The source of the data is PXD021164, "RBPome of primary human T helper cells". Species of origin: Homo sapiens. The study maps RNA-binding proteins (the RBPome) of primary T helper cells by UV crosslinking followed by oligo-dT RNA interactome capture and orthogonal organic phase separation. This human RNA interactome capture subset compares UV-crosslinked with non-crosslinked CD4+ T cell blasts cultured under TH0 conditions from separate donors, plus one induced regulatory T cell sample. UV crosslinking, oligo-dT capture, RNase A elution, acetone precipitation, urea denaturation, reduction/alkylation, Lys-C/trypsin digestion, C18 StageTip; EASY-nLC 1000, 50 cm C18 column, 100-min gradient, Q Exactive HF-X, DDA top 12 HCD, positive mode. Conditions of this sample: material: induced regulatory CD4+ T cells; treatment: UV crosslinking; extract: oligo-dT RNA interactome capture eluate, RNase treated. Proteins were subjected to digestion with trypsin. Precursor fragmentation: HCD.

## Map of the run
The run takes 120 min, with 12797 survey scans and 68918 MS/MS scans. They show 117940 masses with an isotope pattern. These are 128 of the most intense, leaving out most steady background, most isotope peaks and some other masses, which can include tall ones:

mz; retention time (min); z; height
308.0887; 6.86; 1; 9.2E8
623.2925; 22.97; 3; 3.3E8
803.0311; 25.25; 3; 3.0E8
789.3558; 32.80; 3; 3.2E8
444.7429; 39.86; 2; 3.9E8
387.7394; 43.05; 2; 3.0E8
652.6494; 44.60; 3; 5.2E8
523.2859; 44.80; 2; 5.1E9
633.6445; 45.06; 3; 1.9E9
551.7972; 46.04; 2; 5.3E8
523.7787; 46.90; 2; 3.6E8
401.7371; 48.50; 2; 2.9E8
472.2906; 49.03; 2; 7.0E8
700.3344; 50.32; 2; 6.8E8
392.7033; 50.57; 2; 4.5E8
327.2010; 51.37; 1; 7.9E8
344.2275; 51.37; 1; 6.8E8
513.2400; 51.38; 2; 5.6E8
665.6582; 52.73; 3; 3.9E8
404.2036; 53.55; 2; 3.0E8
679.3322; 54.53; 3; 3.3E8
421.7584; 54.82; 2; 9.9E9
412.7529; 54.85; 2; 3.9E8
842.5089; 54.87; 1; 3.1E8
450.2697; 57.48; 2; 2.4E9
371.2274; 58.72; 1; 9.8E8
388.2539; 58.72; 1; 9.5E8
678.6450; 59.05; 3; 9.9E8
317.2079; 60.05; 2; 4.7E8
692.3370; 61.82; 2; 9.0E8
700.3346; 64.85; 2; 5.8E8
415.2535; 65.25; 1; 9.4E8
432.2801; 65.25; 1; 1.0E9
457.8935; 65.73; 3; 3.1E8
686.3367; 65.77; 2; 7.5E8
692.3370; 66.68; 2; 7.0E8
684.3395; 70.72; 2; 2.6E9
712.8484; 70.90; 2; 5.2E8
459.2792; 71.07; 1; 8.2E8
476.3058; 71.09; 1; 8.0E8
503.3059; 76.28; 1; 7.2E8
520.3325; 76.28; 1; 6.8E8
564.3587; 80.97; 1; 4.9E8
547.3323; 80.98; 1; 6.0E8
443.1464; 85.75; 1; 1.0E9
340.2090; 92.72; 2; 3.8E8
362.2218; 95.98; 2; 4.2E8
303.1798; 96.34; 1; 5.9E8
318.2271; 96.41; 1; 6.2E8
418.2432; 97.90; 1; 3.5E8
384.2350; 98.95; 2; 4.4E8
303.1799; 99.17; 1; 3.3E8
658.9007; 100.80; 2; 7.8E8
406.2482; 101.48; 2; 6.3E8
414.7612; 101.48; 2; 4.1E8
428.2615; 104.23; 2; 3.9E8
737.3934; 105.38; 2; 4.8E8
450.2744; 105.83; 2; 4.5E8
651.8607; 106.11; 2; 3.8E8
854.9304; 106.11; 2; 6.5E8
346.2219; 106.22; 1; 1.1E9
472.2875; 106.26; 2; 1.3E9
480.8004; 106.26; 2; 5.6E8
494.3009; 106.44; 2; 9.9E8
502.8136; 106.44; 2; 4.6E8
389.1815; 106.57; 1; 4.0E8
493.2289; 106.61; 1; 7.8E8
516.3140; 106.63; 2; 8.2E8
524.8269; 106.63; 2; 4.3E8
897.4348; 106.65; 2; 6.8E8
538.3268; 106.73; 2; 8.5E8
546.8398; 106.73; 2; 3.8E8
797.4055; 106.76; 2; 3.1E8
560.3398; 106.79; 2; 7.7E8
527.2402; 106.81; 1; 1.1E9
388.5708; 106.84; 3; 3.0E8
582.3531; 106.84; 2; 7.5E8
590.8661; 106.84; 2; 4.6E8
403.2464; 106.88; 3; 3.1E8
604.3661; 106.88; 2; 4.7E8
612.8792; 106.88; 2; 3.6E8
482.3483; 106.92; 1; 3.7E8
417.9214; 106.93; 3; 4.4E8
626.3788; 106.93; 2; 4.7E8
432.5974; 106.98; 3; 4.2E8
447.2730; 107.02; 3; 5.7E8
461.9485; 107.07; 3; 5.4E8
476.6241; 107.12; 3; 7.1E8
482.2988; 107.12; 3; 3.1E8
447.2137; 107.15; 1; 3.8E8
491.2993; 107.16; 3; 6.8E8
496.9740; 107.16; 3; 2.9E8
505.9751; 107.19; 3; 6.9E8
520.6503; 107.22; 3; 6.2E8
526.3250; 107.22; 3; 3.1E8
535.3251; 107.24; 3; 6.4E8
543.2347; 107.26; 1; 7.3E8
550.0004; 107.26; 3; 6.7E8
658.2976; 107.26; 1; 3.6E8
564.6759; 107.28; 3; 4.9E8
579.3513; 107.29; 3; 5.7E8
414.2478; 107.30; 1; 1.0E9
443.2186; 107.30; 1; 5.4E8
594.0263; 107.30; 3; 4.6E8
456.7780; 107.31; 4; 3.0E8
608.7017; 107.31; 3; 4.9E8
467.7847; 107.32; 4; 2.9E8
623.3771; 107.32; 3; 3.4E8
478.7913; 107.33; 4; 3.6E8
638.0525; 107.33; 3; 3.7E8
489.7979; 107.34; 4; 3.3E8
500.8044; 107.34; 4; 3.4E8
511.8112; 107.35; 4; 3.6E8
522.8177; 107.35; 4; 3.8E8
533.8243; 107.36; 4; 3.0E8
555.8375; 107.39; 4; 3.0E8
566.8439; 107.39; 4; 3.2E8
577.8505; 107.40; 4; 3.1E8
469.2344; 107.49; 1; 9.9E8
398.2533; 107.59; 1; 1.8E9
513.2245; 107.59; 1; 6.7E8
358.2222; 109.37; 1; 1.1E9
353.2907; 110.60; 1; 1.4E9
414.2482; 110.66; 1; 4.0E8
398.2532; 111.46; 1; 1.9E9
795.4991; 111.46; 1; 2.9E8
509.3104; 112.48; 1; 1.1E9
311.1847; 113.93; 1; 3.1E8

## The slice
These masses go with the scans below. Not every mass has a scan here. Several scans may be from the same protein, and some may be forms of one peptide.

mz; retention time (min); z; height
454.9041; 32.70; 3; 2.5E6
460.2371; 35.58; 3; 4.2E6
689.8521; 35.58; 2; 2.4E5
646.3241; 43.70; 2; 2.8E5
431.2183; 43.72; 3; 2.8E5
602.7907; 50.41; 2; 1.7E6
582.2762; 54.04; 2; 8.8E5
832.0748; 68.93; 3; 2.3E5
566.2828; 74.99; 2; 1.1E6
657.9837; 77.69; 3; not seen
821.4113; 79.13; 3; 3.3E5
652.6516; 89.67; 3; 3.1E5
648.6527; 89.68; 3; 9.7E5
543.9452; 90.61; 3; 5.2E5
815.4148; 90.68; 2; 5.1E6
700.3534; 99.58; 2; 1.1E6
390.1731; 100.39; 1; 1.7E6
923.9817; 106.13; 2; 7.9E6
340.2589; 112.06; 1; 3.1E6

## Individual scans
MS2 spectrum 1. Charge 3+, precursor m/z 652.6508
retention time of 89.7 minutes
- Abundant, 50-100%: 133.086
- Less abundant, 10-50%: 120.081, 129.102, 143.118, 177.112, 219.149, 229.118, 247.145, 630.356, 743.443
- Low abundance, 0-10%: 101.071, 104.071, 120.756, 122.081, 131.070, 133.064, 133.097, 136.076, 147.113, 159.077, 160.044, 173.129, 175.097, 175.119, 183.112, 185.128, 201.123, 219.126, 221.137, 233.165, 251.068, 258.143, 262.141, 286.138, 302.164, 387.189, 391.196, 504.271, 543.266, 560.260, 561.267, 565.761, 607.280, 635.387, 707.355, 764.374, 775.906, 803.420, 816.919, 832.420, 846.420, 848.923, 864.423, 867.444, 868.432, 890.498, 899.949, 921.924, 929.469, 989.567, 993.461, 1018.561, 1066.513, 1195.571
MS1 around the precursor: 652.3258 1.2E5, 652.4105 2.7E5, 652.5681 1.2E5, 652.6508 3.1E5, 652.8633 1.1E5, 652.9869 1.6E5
First choice: LDAENAIVHM[Oxidation]GGQW[Oxidation]LGGR - speculative
Interpreted peaks:
| m/z | ion |
|---|---|
| 175.119 | y1 |
| 846.420 | y8 |
| 993.461 | y9 |
| 565.761 | y10++ |
| 707.355 | y13++ |
| 764.374 | y14++ |
| 864.423 | y16++ |
| 921.924 | y17++ |
| 229.118 | b2 |
| 1066.513 | y10-CH4SO |
| 832.420 | y16-CH4SO++ |
| 201.123 | a2 |
| 101.071 | Q immonium |

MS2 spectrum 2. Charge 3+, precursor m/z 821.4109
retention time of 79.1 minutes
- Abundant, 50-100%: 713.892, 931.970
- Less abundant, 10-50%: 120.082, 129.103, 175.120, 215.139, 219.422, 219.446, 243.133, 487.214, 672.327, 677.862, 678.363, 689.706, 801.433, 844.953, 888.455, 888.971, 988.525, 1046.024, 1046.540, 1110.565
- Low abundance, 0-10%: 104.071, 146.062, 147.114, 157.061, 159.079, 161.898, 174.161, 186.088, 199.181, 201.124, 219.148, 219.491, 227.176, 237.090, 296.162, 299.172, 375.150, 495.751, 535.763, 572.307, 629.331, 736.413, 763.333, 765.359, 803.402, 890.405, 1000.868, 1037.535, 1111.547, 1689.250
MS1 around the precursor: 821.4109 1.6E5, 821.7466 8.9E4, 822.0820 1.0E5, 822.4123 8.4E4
First choice: LEEDISSSMTNSTAASRPPVTLR - good
Interpreted peaks:
| m/z | ion |
|---|---|
| 175.120 | y1 |
| 801.433 | y15++ |
| 844.953 | y16++ |
| 888.455 | y17++ |
| 931.970 | y18++ |
| 988.525 | y19++ |
| 1046.024 | y20++ |
| 1110.565 | y21++ |
| 243.133 | b2 |
| 1037.535 | y20-NH3++ |
| 215.139 | a2 |

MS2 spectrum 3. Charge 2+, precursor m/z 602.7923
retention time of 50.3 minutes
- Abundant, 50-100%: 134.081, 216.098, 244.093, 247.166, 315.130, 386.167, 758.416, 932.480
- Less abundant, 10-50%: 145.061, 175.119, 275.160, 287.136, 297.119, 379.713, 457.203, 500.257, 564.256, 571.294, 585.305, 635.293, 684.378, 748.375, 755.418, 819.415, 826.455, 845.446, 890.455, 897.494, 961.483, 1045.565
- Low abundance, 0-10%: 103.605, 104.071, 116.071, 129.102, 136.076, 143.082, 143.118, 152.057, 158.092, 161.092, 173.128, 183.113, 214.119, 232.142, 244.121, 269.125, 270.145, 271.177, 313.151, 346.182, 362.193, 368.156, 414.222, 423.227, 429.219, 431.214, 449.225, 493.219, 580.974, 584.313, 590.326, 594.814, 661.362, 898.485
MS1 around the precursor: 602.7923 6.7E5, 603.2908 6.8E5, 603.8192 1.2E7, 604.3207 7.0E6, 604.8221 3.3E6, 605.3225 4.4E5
First choice: [Carbamidomethyl]-DAAAALAAM[Oxidation]NGR - tentative; D[Carbamidomethyl]AAAALAAM[Oxidation]NGR - speculative
The fragments leave the site open.
Interpreted peaks for the leading candidate:
| m/z | ion |
|---|---|
| 175.119 | y1 |
| 232.142 | y2 |
| 346.182 | y3 |
| 493.219 | y4 |
| 564.256 | y5 |
| 635.293 | y6 |
| 748.375 | y7 |
| 819.415 | y8 |
| 890.455 | y9 |
| 961.483 | y10 |
| 244.093 | b2 |
| 315.130 | b3 |
| 386.167 | b4 |
| 457.203 | b5 |
| 158.092 | y1-NH3 |
| 429.219 | y4-CH4SO |
| 500.257 | y5-CH4SO |
| 571.294 | y6-CH4SO |
| 684.378 | y7-CH4SO |
| 755.418 | y8-CH4SO |
| 826.455 | y9-CH4SO |
| 897.494 | y10-CH4SO |
| 297.119 | b3-H2O |
| 368.156 | b4-H2O |
| 145.061 | a1 |
| 216.098 | a2 |
| 287.136 | a3 |
| 143.082 | internal AA |
| 214.119 | internal AAA |

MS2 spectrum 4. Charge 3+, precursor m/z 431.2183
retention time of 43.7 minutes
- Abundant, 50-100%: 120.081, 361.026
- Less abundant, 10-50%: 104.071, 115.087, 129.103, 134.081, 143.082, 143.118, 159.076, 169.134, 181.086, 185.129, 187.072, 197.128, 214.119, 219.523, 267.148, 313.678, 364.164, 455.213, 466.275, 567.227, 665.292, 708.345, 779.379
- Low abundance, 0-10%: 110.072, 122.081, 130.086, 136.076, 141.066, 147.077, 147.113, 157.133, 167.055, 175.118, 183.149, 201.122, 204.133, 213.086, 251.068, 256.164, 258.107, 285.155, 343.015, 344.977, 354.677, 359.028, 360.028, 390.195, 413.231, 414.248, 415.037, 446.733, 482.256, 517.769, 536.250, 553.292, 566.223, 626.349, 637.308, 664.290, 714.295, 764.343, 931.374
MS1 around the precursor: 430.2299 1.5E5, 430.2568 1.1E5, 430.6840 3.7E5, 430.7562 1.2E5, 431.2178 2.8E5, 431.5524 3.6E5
First choice: DAAAALAAM[Dioxidation]NGRK - good
Interpreted peaks:
| m/z | ion |
|---|---|
| 147.113 | y1 |
| 637.308 | y5 |
| 708.345 | y6 |
| 354.677 | y6++ |
| 779.379 | y7 |
| 390.195 | y7++ |
| 446.733 | y8++ |
| 482.256 | y9++ |
| 517.769 | y10++ |
| 553.292 | y11++ |
| 187.072 | b2 |
| 258.107 | b3 |
| 129.103 | y1-H2O |
| 130.086 | y1-NH3 |
| 159.076 | a2 |

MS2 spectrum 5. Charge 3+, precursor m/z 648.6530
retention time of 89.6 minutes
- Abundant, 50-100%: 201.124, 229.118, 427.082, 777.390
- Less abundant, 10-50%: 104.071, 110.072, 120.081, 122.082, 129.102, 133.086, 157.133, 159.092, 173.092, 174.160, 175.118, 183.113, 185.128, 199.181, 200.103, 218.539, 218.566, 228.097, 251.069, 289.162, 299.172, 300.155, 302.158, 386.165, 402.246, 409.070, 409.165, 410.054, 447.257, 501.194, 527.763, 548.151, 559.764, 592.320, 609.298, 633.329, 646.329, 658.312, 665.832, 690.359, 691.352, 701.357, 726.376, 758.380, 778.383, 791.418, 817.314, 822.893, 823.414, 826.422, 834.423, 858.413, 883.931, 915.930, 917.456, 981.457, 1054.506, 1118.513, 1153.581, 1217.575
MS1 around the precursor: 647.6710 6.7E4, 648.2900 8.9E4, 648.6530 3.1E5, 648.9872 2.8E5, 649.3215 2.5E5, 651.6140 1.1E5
First choice: LDAENAIVHM[Oxidation]GGQW[Trp->Kynurenin]LGGR - good
Interpreted peaks:
| m/z | ion |
|---|---|
| 175.118 | y1 |
| 289.162 | y3 |
| 402.246 | y4 |
| 592.320 | y5 |
| 777.390 | y7 |
| 834.423 | y8 |
| 981.457 | y9 |
| 1118.513 | y10 |
| 559.764 | y10++ |
| 1217.575 | y11 |
| 609.298 | y11++ |
| 665.832 | y12++ |
| 701.357 | y13++ |
| 758.380 | y14++ |
| 822.893 | y15++ |
| 858.413 | y16++ |
| 915.930 | y17++ |
| 229.118 | b2 |
| 300.155 | b3 |
| 826.422 | b8 |
| 917.456 | y9-CH4SO |
| 527.763 | y10-CH4SO++ |
| 1153.581 | y11-CH4SO |
| 726.376 | y14-CH4SO++ |
| 883.931 | y17-CH4SO++ |
| 201.124 | a2 |
| 157.133 | internal AI-CO |
| 185.128 | internal AI |
| 299.172 | internal NAI |
| 386.165 | internal AENA |
| 110.072 | H immonium |
| 159.092 | W immonium |

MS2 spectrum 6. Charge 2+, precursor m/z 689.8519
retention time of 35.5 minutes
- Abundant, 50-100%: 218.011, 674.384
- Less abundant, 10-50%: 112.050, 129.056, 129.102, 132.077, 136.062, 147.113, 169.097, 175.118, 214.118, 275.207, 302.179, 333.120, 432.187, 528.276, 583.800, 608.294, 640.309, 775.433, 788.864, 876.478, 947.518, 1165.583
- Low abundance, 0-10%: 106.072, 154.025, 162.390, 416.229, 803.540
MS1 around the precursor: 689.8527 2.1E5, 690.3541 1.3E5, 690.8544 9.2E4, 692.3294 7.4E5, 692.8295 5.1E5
First choice: VNW[Dioxidation]ATTPSSQKK - good
Interpreted peaks:
| m/z | ion |
|---|---|
| 147.113 | y1 |
| 275.207 | y2 |
| 674.384 | y6 |
| 775.433 | y7 |
| 876.478 | y8 |
| 947.518 | y9 |
| 1165.583 | y10 |
| 214.118 | b2 |
| 432.187 | b3 |
| 129.102 | y1-H2O |
| 333.120 | internal NW[Dioxidation] |
| 528.276 | internal PSSQK |

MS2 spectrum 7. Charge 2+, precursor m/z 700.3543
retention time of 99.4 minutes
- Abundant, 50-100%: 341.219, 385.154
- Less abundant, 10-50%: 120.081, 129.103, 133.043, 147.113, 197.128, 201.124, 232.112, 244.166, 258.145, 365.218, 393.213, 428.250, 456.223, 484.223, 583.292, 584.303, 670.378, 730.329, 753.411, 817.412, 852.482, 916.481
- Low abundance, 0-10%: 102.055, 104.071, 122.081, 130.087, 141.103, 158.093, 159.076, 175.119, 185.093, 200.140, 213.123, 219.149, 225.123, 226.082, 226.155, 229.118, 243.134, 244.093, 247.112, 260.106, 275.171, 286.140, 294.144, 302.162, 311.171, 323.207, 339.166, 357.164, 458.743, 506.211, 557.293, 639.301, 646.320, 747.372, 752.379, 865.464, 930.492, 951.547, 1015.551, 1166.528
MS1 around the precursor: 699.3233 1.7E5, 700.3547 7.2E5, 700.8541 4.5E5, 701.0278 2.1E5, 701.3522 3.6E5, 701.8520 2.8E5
First choice: [Gln->pyro-Glu]-QIC[Carbamidomethyl]VVM[Oxidation]LESPPK - firm
Interpreted peaks:
| m/z | ion |
|---|---|
| 147.113 | y1 |
| 244.166 | y2 |
| 341.219 | y3 |
| 428.250 | y4 |
| 557.293 | y5 |
| 670.378 | y6 |
| 817.412 | y7 |
| 916.481 | y8 |
| 458.743 | y8++ |
| 1015.551 | y9 |
| 225.123 | b2 |
| 385.154 | b3 |
| 484.223 | b4 |
| 583.292 | b5 |
| 730.329 | b6 |
| 129.103 | y1-H2O |
| 130.087 | y1-NH3 |
| 226.155 | y2-H2O |
| 323.207 | y3-H2O |
| 753.411 | y7-CH4SO |
| 852.482 | y8-CH4SO |
| 951.547 | y9-CH4SO |
| 197.128 | a2 |
| 185.093 | internal SP |
| 232.112 | internal C[Carbamidomethyl]V-CO |
| 243.134 | internal LE |
| 247.112 | internal VM[Oxidation] |
| 260.106 | internal C[Carbamidomethyl]V |
| 506.211 | internal C[Carbamidomethyl]VVM[Oxidation] |
| 102.055 | E immonium |
| 133.043 | C(cam) immonium |

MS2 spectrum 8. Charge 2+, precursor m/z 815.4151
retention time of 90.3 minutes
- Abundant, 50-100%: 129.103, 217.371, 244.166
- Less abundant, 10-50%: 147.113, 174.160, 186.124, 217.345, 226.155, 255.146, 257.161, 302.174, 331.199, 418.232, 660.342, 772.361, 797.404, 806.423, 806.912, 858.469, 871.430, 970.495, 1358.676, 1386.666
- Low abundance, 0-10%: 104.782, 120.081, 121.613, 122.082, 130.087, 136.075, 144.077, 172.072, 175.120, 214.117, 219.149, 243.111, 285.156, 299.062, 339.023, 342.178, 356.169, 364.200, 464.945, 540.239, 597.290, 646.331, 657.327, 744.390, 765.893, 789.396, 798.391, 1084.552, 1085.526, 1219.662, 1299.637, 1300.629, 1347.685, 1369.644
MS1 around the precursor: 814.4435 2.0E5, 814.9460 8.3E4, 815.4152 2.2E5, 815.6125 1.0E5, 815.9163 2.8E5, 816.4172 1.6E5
First choice: [Gln->pyro-Glu]-QLRFEDVVNQSSPK - firm
Interpreted peaks:
| m/z | ion |
|---|---|
| 147.113 | y1 |
| 244.166 | y2 |
| 331.199 | y3 |
| 418.232 | y4 |
| 660.342 | y6 |
| 858.469 | y8 |
| 657.327 | b5 |
| 772.361 | b6 |
| 871.430 | b7 |
| 970.495 | b8 |
| 1084.552 | b9 |
| 1299.637 | b11 |
| 1386.666 | b12 |
| 129.103 | y1-H2O |
| 130.087 | y1-NH3 |
| 226.155 | y2-H2O |
| 1085.526 | y10-NH3 |
| 364.200 | b3-NH3 |
| 1369.644 | b12-NH3 |
| 1358.676 | a12 |
| 806.423 | prec-H2O++ |
| 806.912 | prec-NH3++ |
| 186.124 | internal VN-CO |
| 214.117 | internal VN |
| 243.111 | internal NQ |
| 342.178 | internal VNQ |
| 120.081 | F immonium |

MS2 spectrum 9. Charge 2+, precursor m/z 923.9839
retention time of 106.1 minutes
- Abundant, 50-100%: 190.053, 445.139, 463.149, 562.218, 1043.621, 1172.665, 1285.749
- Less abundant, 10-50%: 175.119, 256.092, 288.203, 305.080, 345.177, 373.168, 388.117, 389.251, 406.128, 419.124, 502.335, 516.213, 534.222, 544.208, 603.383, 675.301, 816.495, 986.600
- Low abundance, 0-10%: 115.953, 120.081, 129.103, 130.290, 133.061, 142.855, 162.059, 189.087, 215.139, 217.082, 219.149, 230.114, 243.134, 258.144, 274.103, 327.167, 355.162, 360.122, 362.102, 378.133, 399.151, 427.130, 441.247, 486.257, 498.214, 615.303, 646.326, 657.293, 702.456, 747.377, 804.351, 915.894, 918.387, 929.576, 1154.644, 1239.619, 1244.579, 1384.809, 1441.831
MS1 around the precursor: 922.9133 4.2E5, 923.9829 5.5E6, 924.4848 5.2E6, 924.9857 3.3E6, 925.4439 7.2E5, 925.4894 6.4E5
First choice: [Acetyl]-M[Oxidation]DTGVIEGGLNVTLTIR - firm
Interpreted peaks:
| m/z | ion |
|---|---|
| 175.119 | y1 |
| 288.203 | y2 |
| 389.251 | y3 |
| 502.335 | y4 |
| 603.383 | y5 |
| 702.456 | y6 |
| 816.495 | y7 |
| 929.576 | y8 |
| 986.600 | y9 |
| 1043.621 | y10 |
| 1172.665 | y11 |
| 1285.749 | y12 |
| 1384.809 | y13 |
| 1441.831 | y14 |
| 190.053 | b1 |
| 305.080 | b2 |
| 406.128 | b3 |
| 463.149 | b4 |
| 562.218 | b5 |
| 675.301 | b6 |
| 804.351 | b7 |
| 918.387 | b9 |
| 1244.579 | b12 |
| 1154.644 | y11-H2O |
| 388.117 | b3-H2O |
| 399.151 | b4-CH4SO |
| 445.139 | b4-H2O |
| 544.208 | b5-H2O |
| 657.293 | b6-H2O |
| 162.059 | a1 |
| 378.133 | a3 |
| 534.222 | a5 |
| 189.087 | internal DT-CO |
| 215.139 | internal TL |
| 217.082 | internal DT |
| 243.134 | internal IE |
| 256.092 | internal DTG-H2O |
| 258.144 | internal TGV |
| 274.103 | internal DTG |

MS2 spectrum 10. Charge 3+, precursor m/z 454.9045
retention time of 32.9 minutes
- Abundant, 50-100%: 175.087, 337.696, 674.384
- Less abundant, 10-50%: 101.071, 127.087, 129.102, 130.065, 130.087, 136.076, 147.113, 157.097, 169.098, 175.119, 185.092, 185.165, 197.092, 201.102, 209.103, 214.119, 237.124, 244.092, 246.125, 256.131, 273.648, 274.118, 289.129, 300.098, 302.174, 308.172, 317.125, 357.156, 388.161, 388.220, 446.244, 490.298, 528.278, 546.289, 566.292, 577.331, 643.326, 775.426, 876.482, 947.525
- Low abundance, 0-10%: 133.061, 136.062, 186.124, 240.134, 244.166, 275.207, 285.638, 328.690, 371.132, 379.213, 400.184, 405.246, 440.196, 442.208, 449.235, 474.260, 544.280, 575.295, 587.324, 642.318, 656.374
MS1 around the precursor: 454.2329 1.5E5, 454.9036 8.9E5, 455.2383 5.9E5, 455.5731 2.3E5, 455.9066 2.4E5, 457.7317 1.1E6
Relative to scan 6, the neutral mass is about 16.00 Da lighter. The peaks in common include that scan's b2, y1, y2, y6, y7, y8 and y9.
First choice: VNW[Oxidation]ATTPSSQKK - good
Interpreted peaks:
| m/z | ion |
|---|---|
| 147.113 | y1 |
| 275.207 | y2 |
| 490.298 | y4 |
| 577.331 | y5 |
| 674.384 | y6 |
| 337.696 | y6++ |
| 775.426 | y7 |
| 388.220 | y7++ |
| 876.482 | y8 |
| 947.525 | y9 |
| 474.260 | y9++ |
| 575.295 | y10++ |
| 214.119 | b2 |
| 129.102 | y1-H2O |
| 130.087 | y1-NH3 |
| 656.374 | y6-H2O |
| 328.690 | y6-H2O++ |
| 379.213 | y7-H2O++ |
| 566.292 | y10-H2O++ |
| 197.092 | b2-NH3 |
| 186.124 | a2 |
| 449.235 | prec-NH3+++ |
| 388.161 | internal NW[Oxidation]A |
| 400.184 | internal PSSQ |
| 528.278 | internal PSSQK |
| 101.071 | Q immonium |

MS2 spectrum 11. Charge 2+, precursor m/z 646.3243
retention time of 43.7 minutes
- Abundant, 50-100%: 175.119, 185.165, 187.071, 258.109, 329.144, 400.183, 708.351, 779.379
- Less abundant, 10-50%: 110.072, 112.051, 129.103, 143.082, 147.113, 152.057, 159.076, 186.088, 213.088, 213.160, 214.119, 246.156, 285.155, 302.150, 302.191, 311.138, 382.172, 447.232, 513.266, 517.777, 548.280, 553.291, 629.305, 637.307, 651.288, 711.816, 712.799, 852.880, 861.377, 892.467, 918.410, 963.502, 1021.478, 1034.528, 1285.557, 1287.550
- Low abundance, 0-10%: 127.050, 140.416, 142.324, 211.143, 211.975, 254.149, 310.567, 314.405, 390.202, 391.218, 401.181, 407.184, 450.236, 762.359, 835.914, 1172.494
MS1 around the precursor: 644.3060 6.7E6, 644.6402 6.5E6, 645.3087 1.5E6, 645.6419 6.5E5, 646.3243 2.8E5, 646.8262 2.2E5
Same neutral mass as scan 4, in a different charge state and at about the same time. Recurring here: that scan's b3, y1, y5, y6, y7, y7++, y10++ and y11++.
First choice: DAAAALAAM[Dioxidation]NGRK - good
Interpreted peaks:
| m/z | ion |
|---|---|
| 147.113 | y1 |
| 637.307 | y5 |
| 708.351 | y6 |
| 779.379 | y7 |
| 390.202 | y7++ |
| 892.467 | y8 |
| 963.502 | y9 |
| 1034.528 | y10 |
| 517.777 | y10++ |
| 553.291 | y11++ |
| 187.071 | b2 |
| 258.109 | b3 |
| 329.144 | b4 |
| 400.183 | b5 |
| 513.266 | b6 |
| 129.103 | y1-H2O |
| 762.359 | y7-NH3 |
| 311.138 | b4-H2O |
| 382.172 | b5-H2O |
| 159.076 | a2 |
| 143.082 | internal AA |
| 214.119 | internal AAA |
| 285.155 | internal AAAA |

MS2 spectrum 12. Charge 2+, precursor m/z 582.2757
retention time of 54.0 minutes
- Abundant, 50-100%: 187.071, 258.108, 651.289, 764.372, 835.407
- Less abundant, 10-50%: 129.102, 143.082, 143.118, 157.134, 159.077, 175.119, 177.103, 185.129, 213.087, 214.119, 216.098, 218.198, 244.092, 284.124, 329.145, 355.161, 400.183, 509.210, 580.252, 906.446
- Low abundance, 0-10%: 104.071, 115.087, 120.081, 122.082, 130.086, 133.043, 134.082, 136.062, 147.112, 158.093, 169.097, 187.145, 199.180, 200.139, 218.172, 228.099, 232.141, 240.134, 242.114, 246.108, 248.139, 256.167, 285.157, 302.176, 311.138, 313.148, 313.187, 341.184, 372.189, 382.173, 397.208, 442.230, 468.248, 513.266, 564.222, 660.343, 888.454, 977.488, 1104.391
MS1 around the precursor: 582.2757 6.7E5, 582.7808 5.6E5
Against scan 4, this peptide measures about 128.10 Da lighter. Recurring here: that scan's b2 and b3. Shifted by that mass: scan 4's y5 to 509.210 (y4 here), y6 to 580.252 (y5 here), y7 to 651.289 (y6 here).
First choice: DAAAALAAM[Dioxidation]NGR - good
Interpreted peaks:
| m/z | ion |
|---|---|
| 175.119 | y1 |
| 232.141 | y2 |
| 509.210 | y4 |
| 580.252 | y5 |
| 651.289 | y6 |
| 764.372 | y7 |
| 835.407 | y8 |
| 906.446 | y9 |
| 977.488 | y10 |
| 187.071 | b2 |
| 258.108 | b3 |
| 329.145 | b4 |
| 400.183 | b5 |
| 513.266 | b6 |
| 158.093 | y1-NH3 |
| 311.138 | b4-H2O |
| 382.173 | b5-H2O |
| 159.077 | a2 |
| 372.189 | a5 |
| 115.087 | internal AA-CO |
| 143.082 | internal AA |
| 157.134 | internal AL-CO |
| 185.129 | internal AL |
| 214.119 | internal AAA |
| 256.167 | internal AAL |
| 285.157 | internal AAAA |

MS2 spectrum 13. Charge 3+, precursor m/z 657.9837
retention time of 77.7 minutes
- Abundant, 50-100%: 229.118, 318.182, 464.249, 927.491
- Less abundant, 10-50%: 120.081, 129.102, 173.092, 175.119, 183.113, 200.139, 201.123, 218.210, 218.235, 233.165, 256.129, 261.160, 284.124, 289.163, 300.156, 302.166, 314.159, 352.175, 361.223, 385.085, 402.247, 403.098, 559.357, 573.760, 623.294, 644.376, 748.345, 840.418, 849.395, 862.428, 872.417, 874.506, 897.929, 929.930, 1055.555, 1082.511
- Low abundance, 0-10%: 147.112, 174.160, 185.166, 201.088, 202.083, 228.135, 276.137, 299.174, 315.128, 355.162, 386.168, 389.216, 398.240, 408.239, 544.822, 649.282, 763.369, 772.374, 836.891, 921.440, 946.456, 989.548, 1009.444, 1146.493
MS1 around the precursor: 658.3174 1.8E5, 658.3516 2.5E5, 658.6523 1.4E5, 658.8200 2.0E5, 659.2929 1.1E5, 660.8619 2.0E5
Against scan 5, the neutral mass is about 27.99 Da heavier. Shared peaks include scan 5's b2, b3, y1, y3 and y4. Moved by the same mass, divided by the ion's charge: that scan's y8 to 862.428, y9 to 1009.444, y10++ to 573.760, y11++ to 623.294, y14++ to 772.374.
First choice: LDAENAIVHM[Oxidation]GGQW[Dioxidation]LGGR - good
Interpreted peaks:
| m/z | ion |
|---|---|
| 175.119 | y1 |
| 289.163 | y3 |
| 402.247 | y4 |
| 862.428 | y8 |
| 1009.444 | y9 |
| 573.760 | y10++ |
| 623.294 | y11++ |
| 772.374 | y14++ |
| 836.891 | y15++ |
| 872.417 | y16++ |
| 929.930 | y17++ |
| 229.118 | b2 |
| 300.156 | b3 |
| 1082.511 | y10-CH4SO |
| 840.418 | y16-CH4SO++ |
| 897.929 | y17-CH4SO++ |
| 946.456 | b9-NH3 |
| 201.123 | a2 |
| 228.135 | internal LGG |
| 299.174 | internal NAI |
| 315.128 | internal AEN |
| 386.168 | internal AENA |
| 398.240 | internal NAIV |

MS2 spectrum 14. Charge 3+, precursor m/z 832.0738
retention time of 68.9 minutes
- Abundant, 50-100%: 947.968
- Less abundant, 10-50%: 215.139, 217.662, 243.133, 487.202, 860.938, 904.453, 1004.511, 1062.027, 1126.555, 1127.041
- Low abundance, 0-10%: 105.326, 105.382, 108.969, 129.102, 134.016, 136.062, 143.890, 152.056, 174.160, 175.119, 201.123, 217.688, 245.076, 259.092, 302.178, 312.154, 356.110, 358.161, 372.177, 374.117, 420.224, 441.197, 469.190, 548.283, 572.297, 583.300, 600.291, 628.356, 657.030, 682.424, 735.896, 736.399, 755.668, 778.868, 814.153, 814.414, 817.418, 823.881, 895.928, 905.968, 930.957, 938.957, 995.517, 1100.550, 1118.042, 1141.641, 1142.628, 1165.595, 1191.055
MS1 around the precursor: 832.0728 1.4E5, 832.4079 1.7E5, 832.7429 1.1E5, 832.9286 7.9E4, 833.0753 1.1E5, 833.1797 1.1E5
Against scan 2, this peptide measures about 31.99 Da heavier. Recurring here: that scan's b2 and y1. Shifted by that mass, divided by the ion's charge: scan 2's y15++ to 817.418, y16++ to 860.938, y17++ to 904.453, y18++ to 947.968, y19++ to 1004.511.
First choice: LEEDISSSM[Dioxidation]TNSTAASRPPVTLR - good
Interpreted peaks:
| m/z | ion |
|---|---|
| 175.119 | y1 |
| 682.424 | y6 |
| 628.356 | y12++ |
| 735.896 | y14++ |
| 817.418 | y15++ |
| 860.938 | y16++ |
| 904.453 | y17++ |
| 947.968 | y18++ |
| 1004.511 | y19++ |
| 1062.027 | y20++ |
| 1126.555 | y21++ |
| 1191.055 | y22++ |
| 243.133 | b2 |
| 372.177 | b3 |
| 487.202 | b4 |
| 600.291 | b5 |
| 895.928 | y17-NH3++ |
| 938.957 | y18-H2O++ |
| 995.517 | y19-H2O++ |
| 1118.042 | y21-NH3++ |
| 469.190 | b4-H2O |
| 215.139 | a2 |
| 572.297 | a5 |
| 201.123 | internal IS |
| 245.076 | internal ED |
| 259.092 | internal EE |
| 356.110 | internal EED-H2O |
| 358.161 | internal EDI |
| 374.117 | internal EED |
| 736.399 | y14++ iso1 |

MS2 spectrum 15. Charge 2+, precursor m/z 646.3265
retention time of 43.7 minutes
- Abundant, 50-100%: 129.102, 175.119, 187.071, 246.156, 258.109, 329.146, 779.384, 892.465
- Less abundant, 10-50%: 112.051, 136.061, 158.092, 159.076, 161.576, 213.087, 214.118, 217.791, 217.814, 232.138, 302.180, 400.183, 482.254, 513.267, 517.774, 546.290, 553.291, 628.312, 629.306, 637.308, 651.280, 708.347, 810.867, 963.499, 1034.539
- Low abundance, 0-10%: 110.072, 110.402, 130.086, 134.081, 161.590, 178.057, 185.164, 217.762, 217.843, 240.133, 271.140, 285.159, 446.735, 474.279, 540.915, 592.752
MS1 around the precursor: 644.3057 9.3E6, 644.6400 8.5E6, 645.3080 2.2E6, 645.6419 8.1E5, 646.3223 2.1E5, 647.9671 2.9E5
The same precursor as scan 11 and at about the same time. Recurring here: scan 11's y5, y6, y7, y8, y9, y10, y10++ and y11++.
First choice: DAAAALAAM[Dioxidation]NGRK - good
Interpreted peaks:
| m/z | ion |
|---|---|
| 474.279 | y4 |
| 637.308 | y5 |
| 708.347 | y6 |
| 779.384 | y7 |
| 892.465 | y8 |
| 446.735 | y8++ |
| 963.499 | y9 |
| 482.254 | y9++ |
| 1034.539 | y10 |
| 517.774 | y10++ |
| 553.291 | y11++ |
| 187.071 | b2 |
| 258.109 | b3 |
| 329.146 | b4 |
| 400.183 | b5 |
| 513.267 | b6 |
| 129.102 | y1-H2O |
| 130.086 | y1-NH3 |
| 159.076 | a2 |
| 214.118 | internal AAA |

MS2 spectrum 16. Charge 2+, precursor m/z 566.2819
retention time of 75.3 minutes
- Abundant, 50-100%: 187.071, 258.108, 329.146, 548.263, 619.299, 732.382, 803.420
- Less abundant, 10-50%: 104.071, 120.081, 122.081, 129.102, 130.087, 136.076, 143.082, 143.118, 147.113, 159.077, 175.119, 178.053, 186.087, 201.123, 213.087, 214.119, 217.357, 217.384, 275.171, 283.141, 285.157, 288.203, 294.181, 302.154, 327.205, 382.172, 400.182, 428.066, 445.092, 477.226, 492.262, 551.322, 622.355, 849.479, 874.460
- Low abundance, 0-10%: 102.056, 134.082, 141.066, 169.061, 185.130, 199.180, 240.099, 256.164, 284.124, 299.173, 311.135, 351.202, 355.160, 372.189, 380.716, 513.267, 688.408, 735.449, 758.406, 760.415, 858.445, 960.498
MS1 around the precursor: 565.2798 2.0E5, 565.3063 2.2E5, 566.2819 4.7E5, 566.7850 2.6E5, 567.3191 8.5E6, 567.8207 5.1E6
Relative to scan 12, the neutral mass is about 31.99 Da lighter. Shared peaks include that scan's b2, b3, b4, b5, b6 and y1. Shifted by that mass: that scan's y4 to 477.226, y5 to 548.263, y6 to 619.299, y7 to 732.382, y8 to 803.420.
First choice: DAAAALAAMNGR - firm
Interpreted peaks:
| m/z | ion |
|---|---|
| 175.119 | y1 |
| 477.226 | y4 |
| 548.263 | y5 |
| 619.299 | y6 |
| 732.382 | y7 |
| 803.420 | y8 |
| 874.460 | y9 |
| 187.071 | b2 |
| 258.108 | b3 |
| 329.146 | b4 |
| 400.182 | b5 |
| 513.267 | b6 |
| 169.061 | b2-H2O |
| 240.099 | b3-H2O |
| 311.135 | b4-H2O |
| 382.172 | b5-H2O |
| 159.077 | a2 |
| 372.189 | a5 |
| 143.082 | internal AA |
| 185.130 | internal AL |
| 214.119 | internal AAA |
| 256.164 | internal AAL |
| 285.157 | internal AAAA |
| 327.205 | internal AAAL |

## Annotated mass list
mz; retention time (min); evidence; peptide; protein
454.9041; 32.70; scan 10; VNW[Oxidation]ATTPSSQKK; TIAL1 (or a close relative)
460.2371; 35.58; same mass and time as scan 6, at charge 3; VNW[Dioxidation]ATTPSSQKK; TIAL1 (or a close relative)
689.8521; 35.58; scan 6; VNW[Dioxidation]ATTPSSQKK; TIAL1 (or a close relative)
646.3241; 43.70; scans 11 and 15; DAAAALAAM[Dioxidation]NGRK; TIAL1
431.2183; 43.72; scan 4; DAAAALAAM[Dioxidation]NGRK; TIAL1
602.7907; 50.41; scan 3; [Carbamidomethyl]-DAAAALAAM[Oxidation]NGR (only a guess); TIAL1, if the peptide is right
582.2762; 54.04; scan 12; DAAAALAAM[Dioxidation]NGR; TIAL1
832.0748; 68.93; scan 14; LEEDISSSM[Dioxidation]TNSTAASRPPVTLR; PCBP2
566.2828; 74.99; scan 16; DAAAALAAMNGR; TIAL1
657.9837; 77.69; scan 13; LDAENAIVHM[Oxidation]GGQW[Dioxidation]LGGR; TIAL1
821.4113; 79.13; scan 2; LEEDISSSMTNSTAASRPPVTLR; PCBP2
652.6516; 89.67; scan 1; LDAENAIVHM[Oxidation]GGQW[Oxidation]LGGR (only a guess); TIAL1, if the peptide is right
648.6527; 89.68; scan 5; LDAENAIVHM[Oxidation]GGQW[Trp->Kynurenin]LGGR; TIAL1
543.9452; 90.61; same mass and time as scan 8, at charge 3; [Gln->pyro-Glu]-QLRFEDVVNQSSPK; TIAL1
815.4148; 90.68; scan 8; [Gln->pyro-Glu]-QLRFEDVVNQSSPK; TIAL1
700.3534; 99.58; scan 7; [Gln->pyro-Glu]-QIC[Carbamidomethyl]VVM[Oxidation]LESPPK; a variant or close relative of PCBP2
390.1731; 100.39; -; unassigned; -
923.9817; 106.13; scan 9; [Acetyl]-M[Oxidation]DTGVIEGGLNVTLTIR; PCBP2
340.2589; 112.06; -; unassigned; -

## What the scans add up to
- Scans 2, 7, 9 and 14: 3 peptides of Poly(rC)-binding protein 2 (PCBP2, Q15366) or of its close relatives.
- Scans 4, 5, 6, 8, 10, 11, 12, 13, 15 and 16: 5 peptides of Nucleolysin TIAR (TIAL1, Q01085). These scans cover residues 60-72, 80-91, 149-166 and 190-203 of its 375 residues. 1 of the peptides could also come from a close relative. Scans 1 and 3 may belong here too.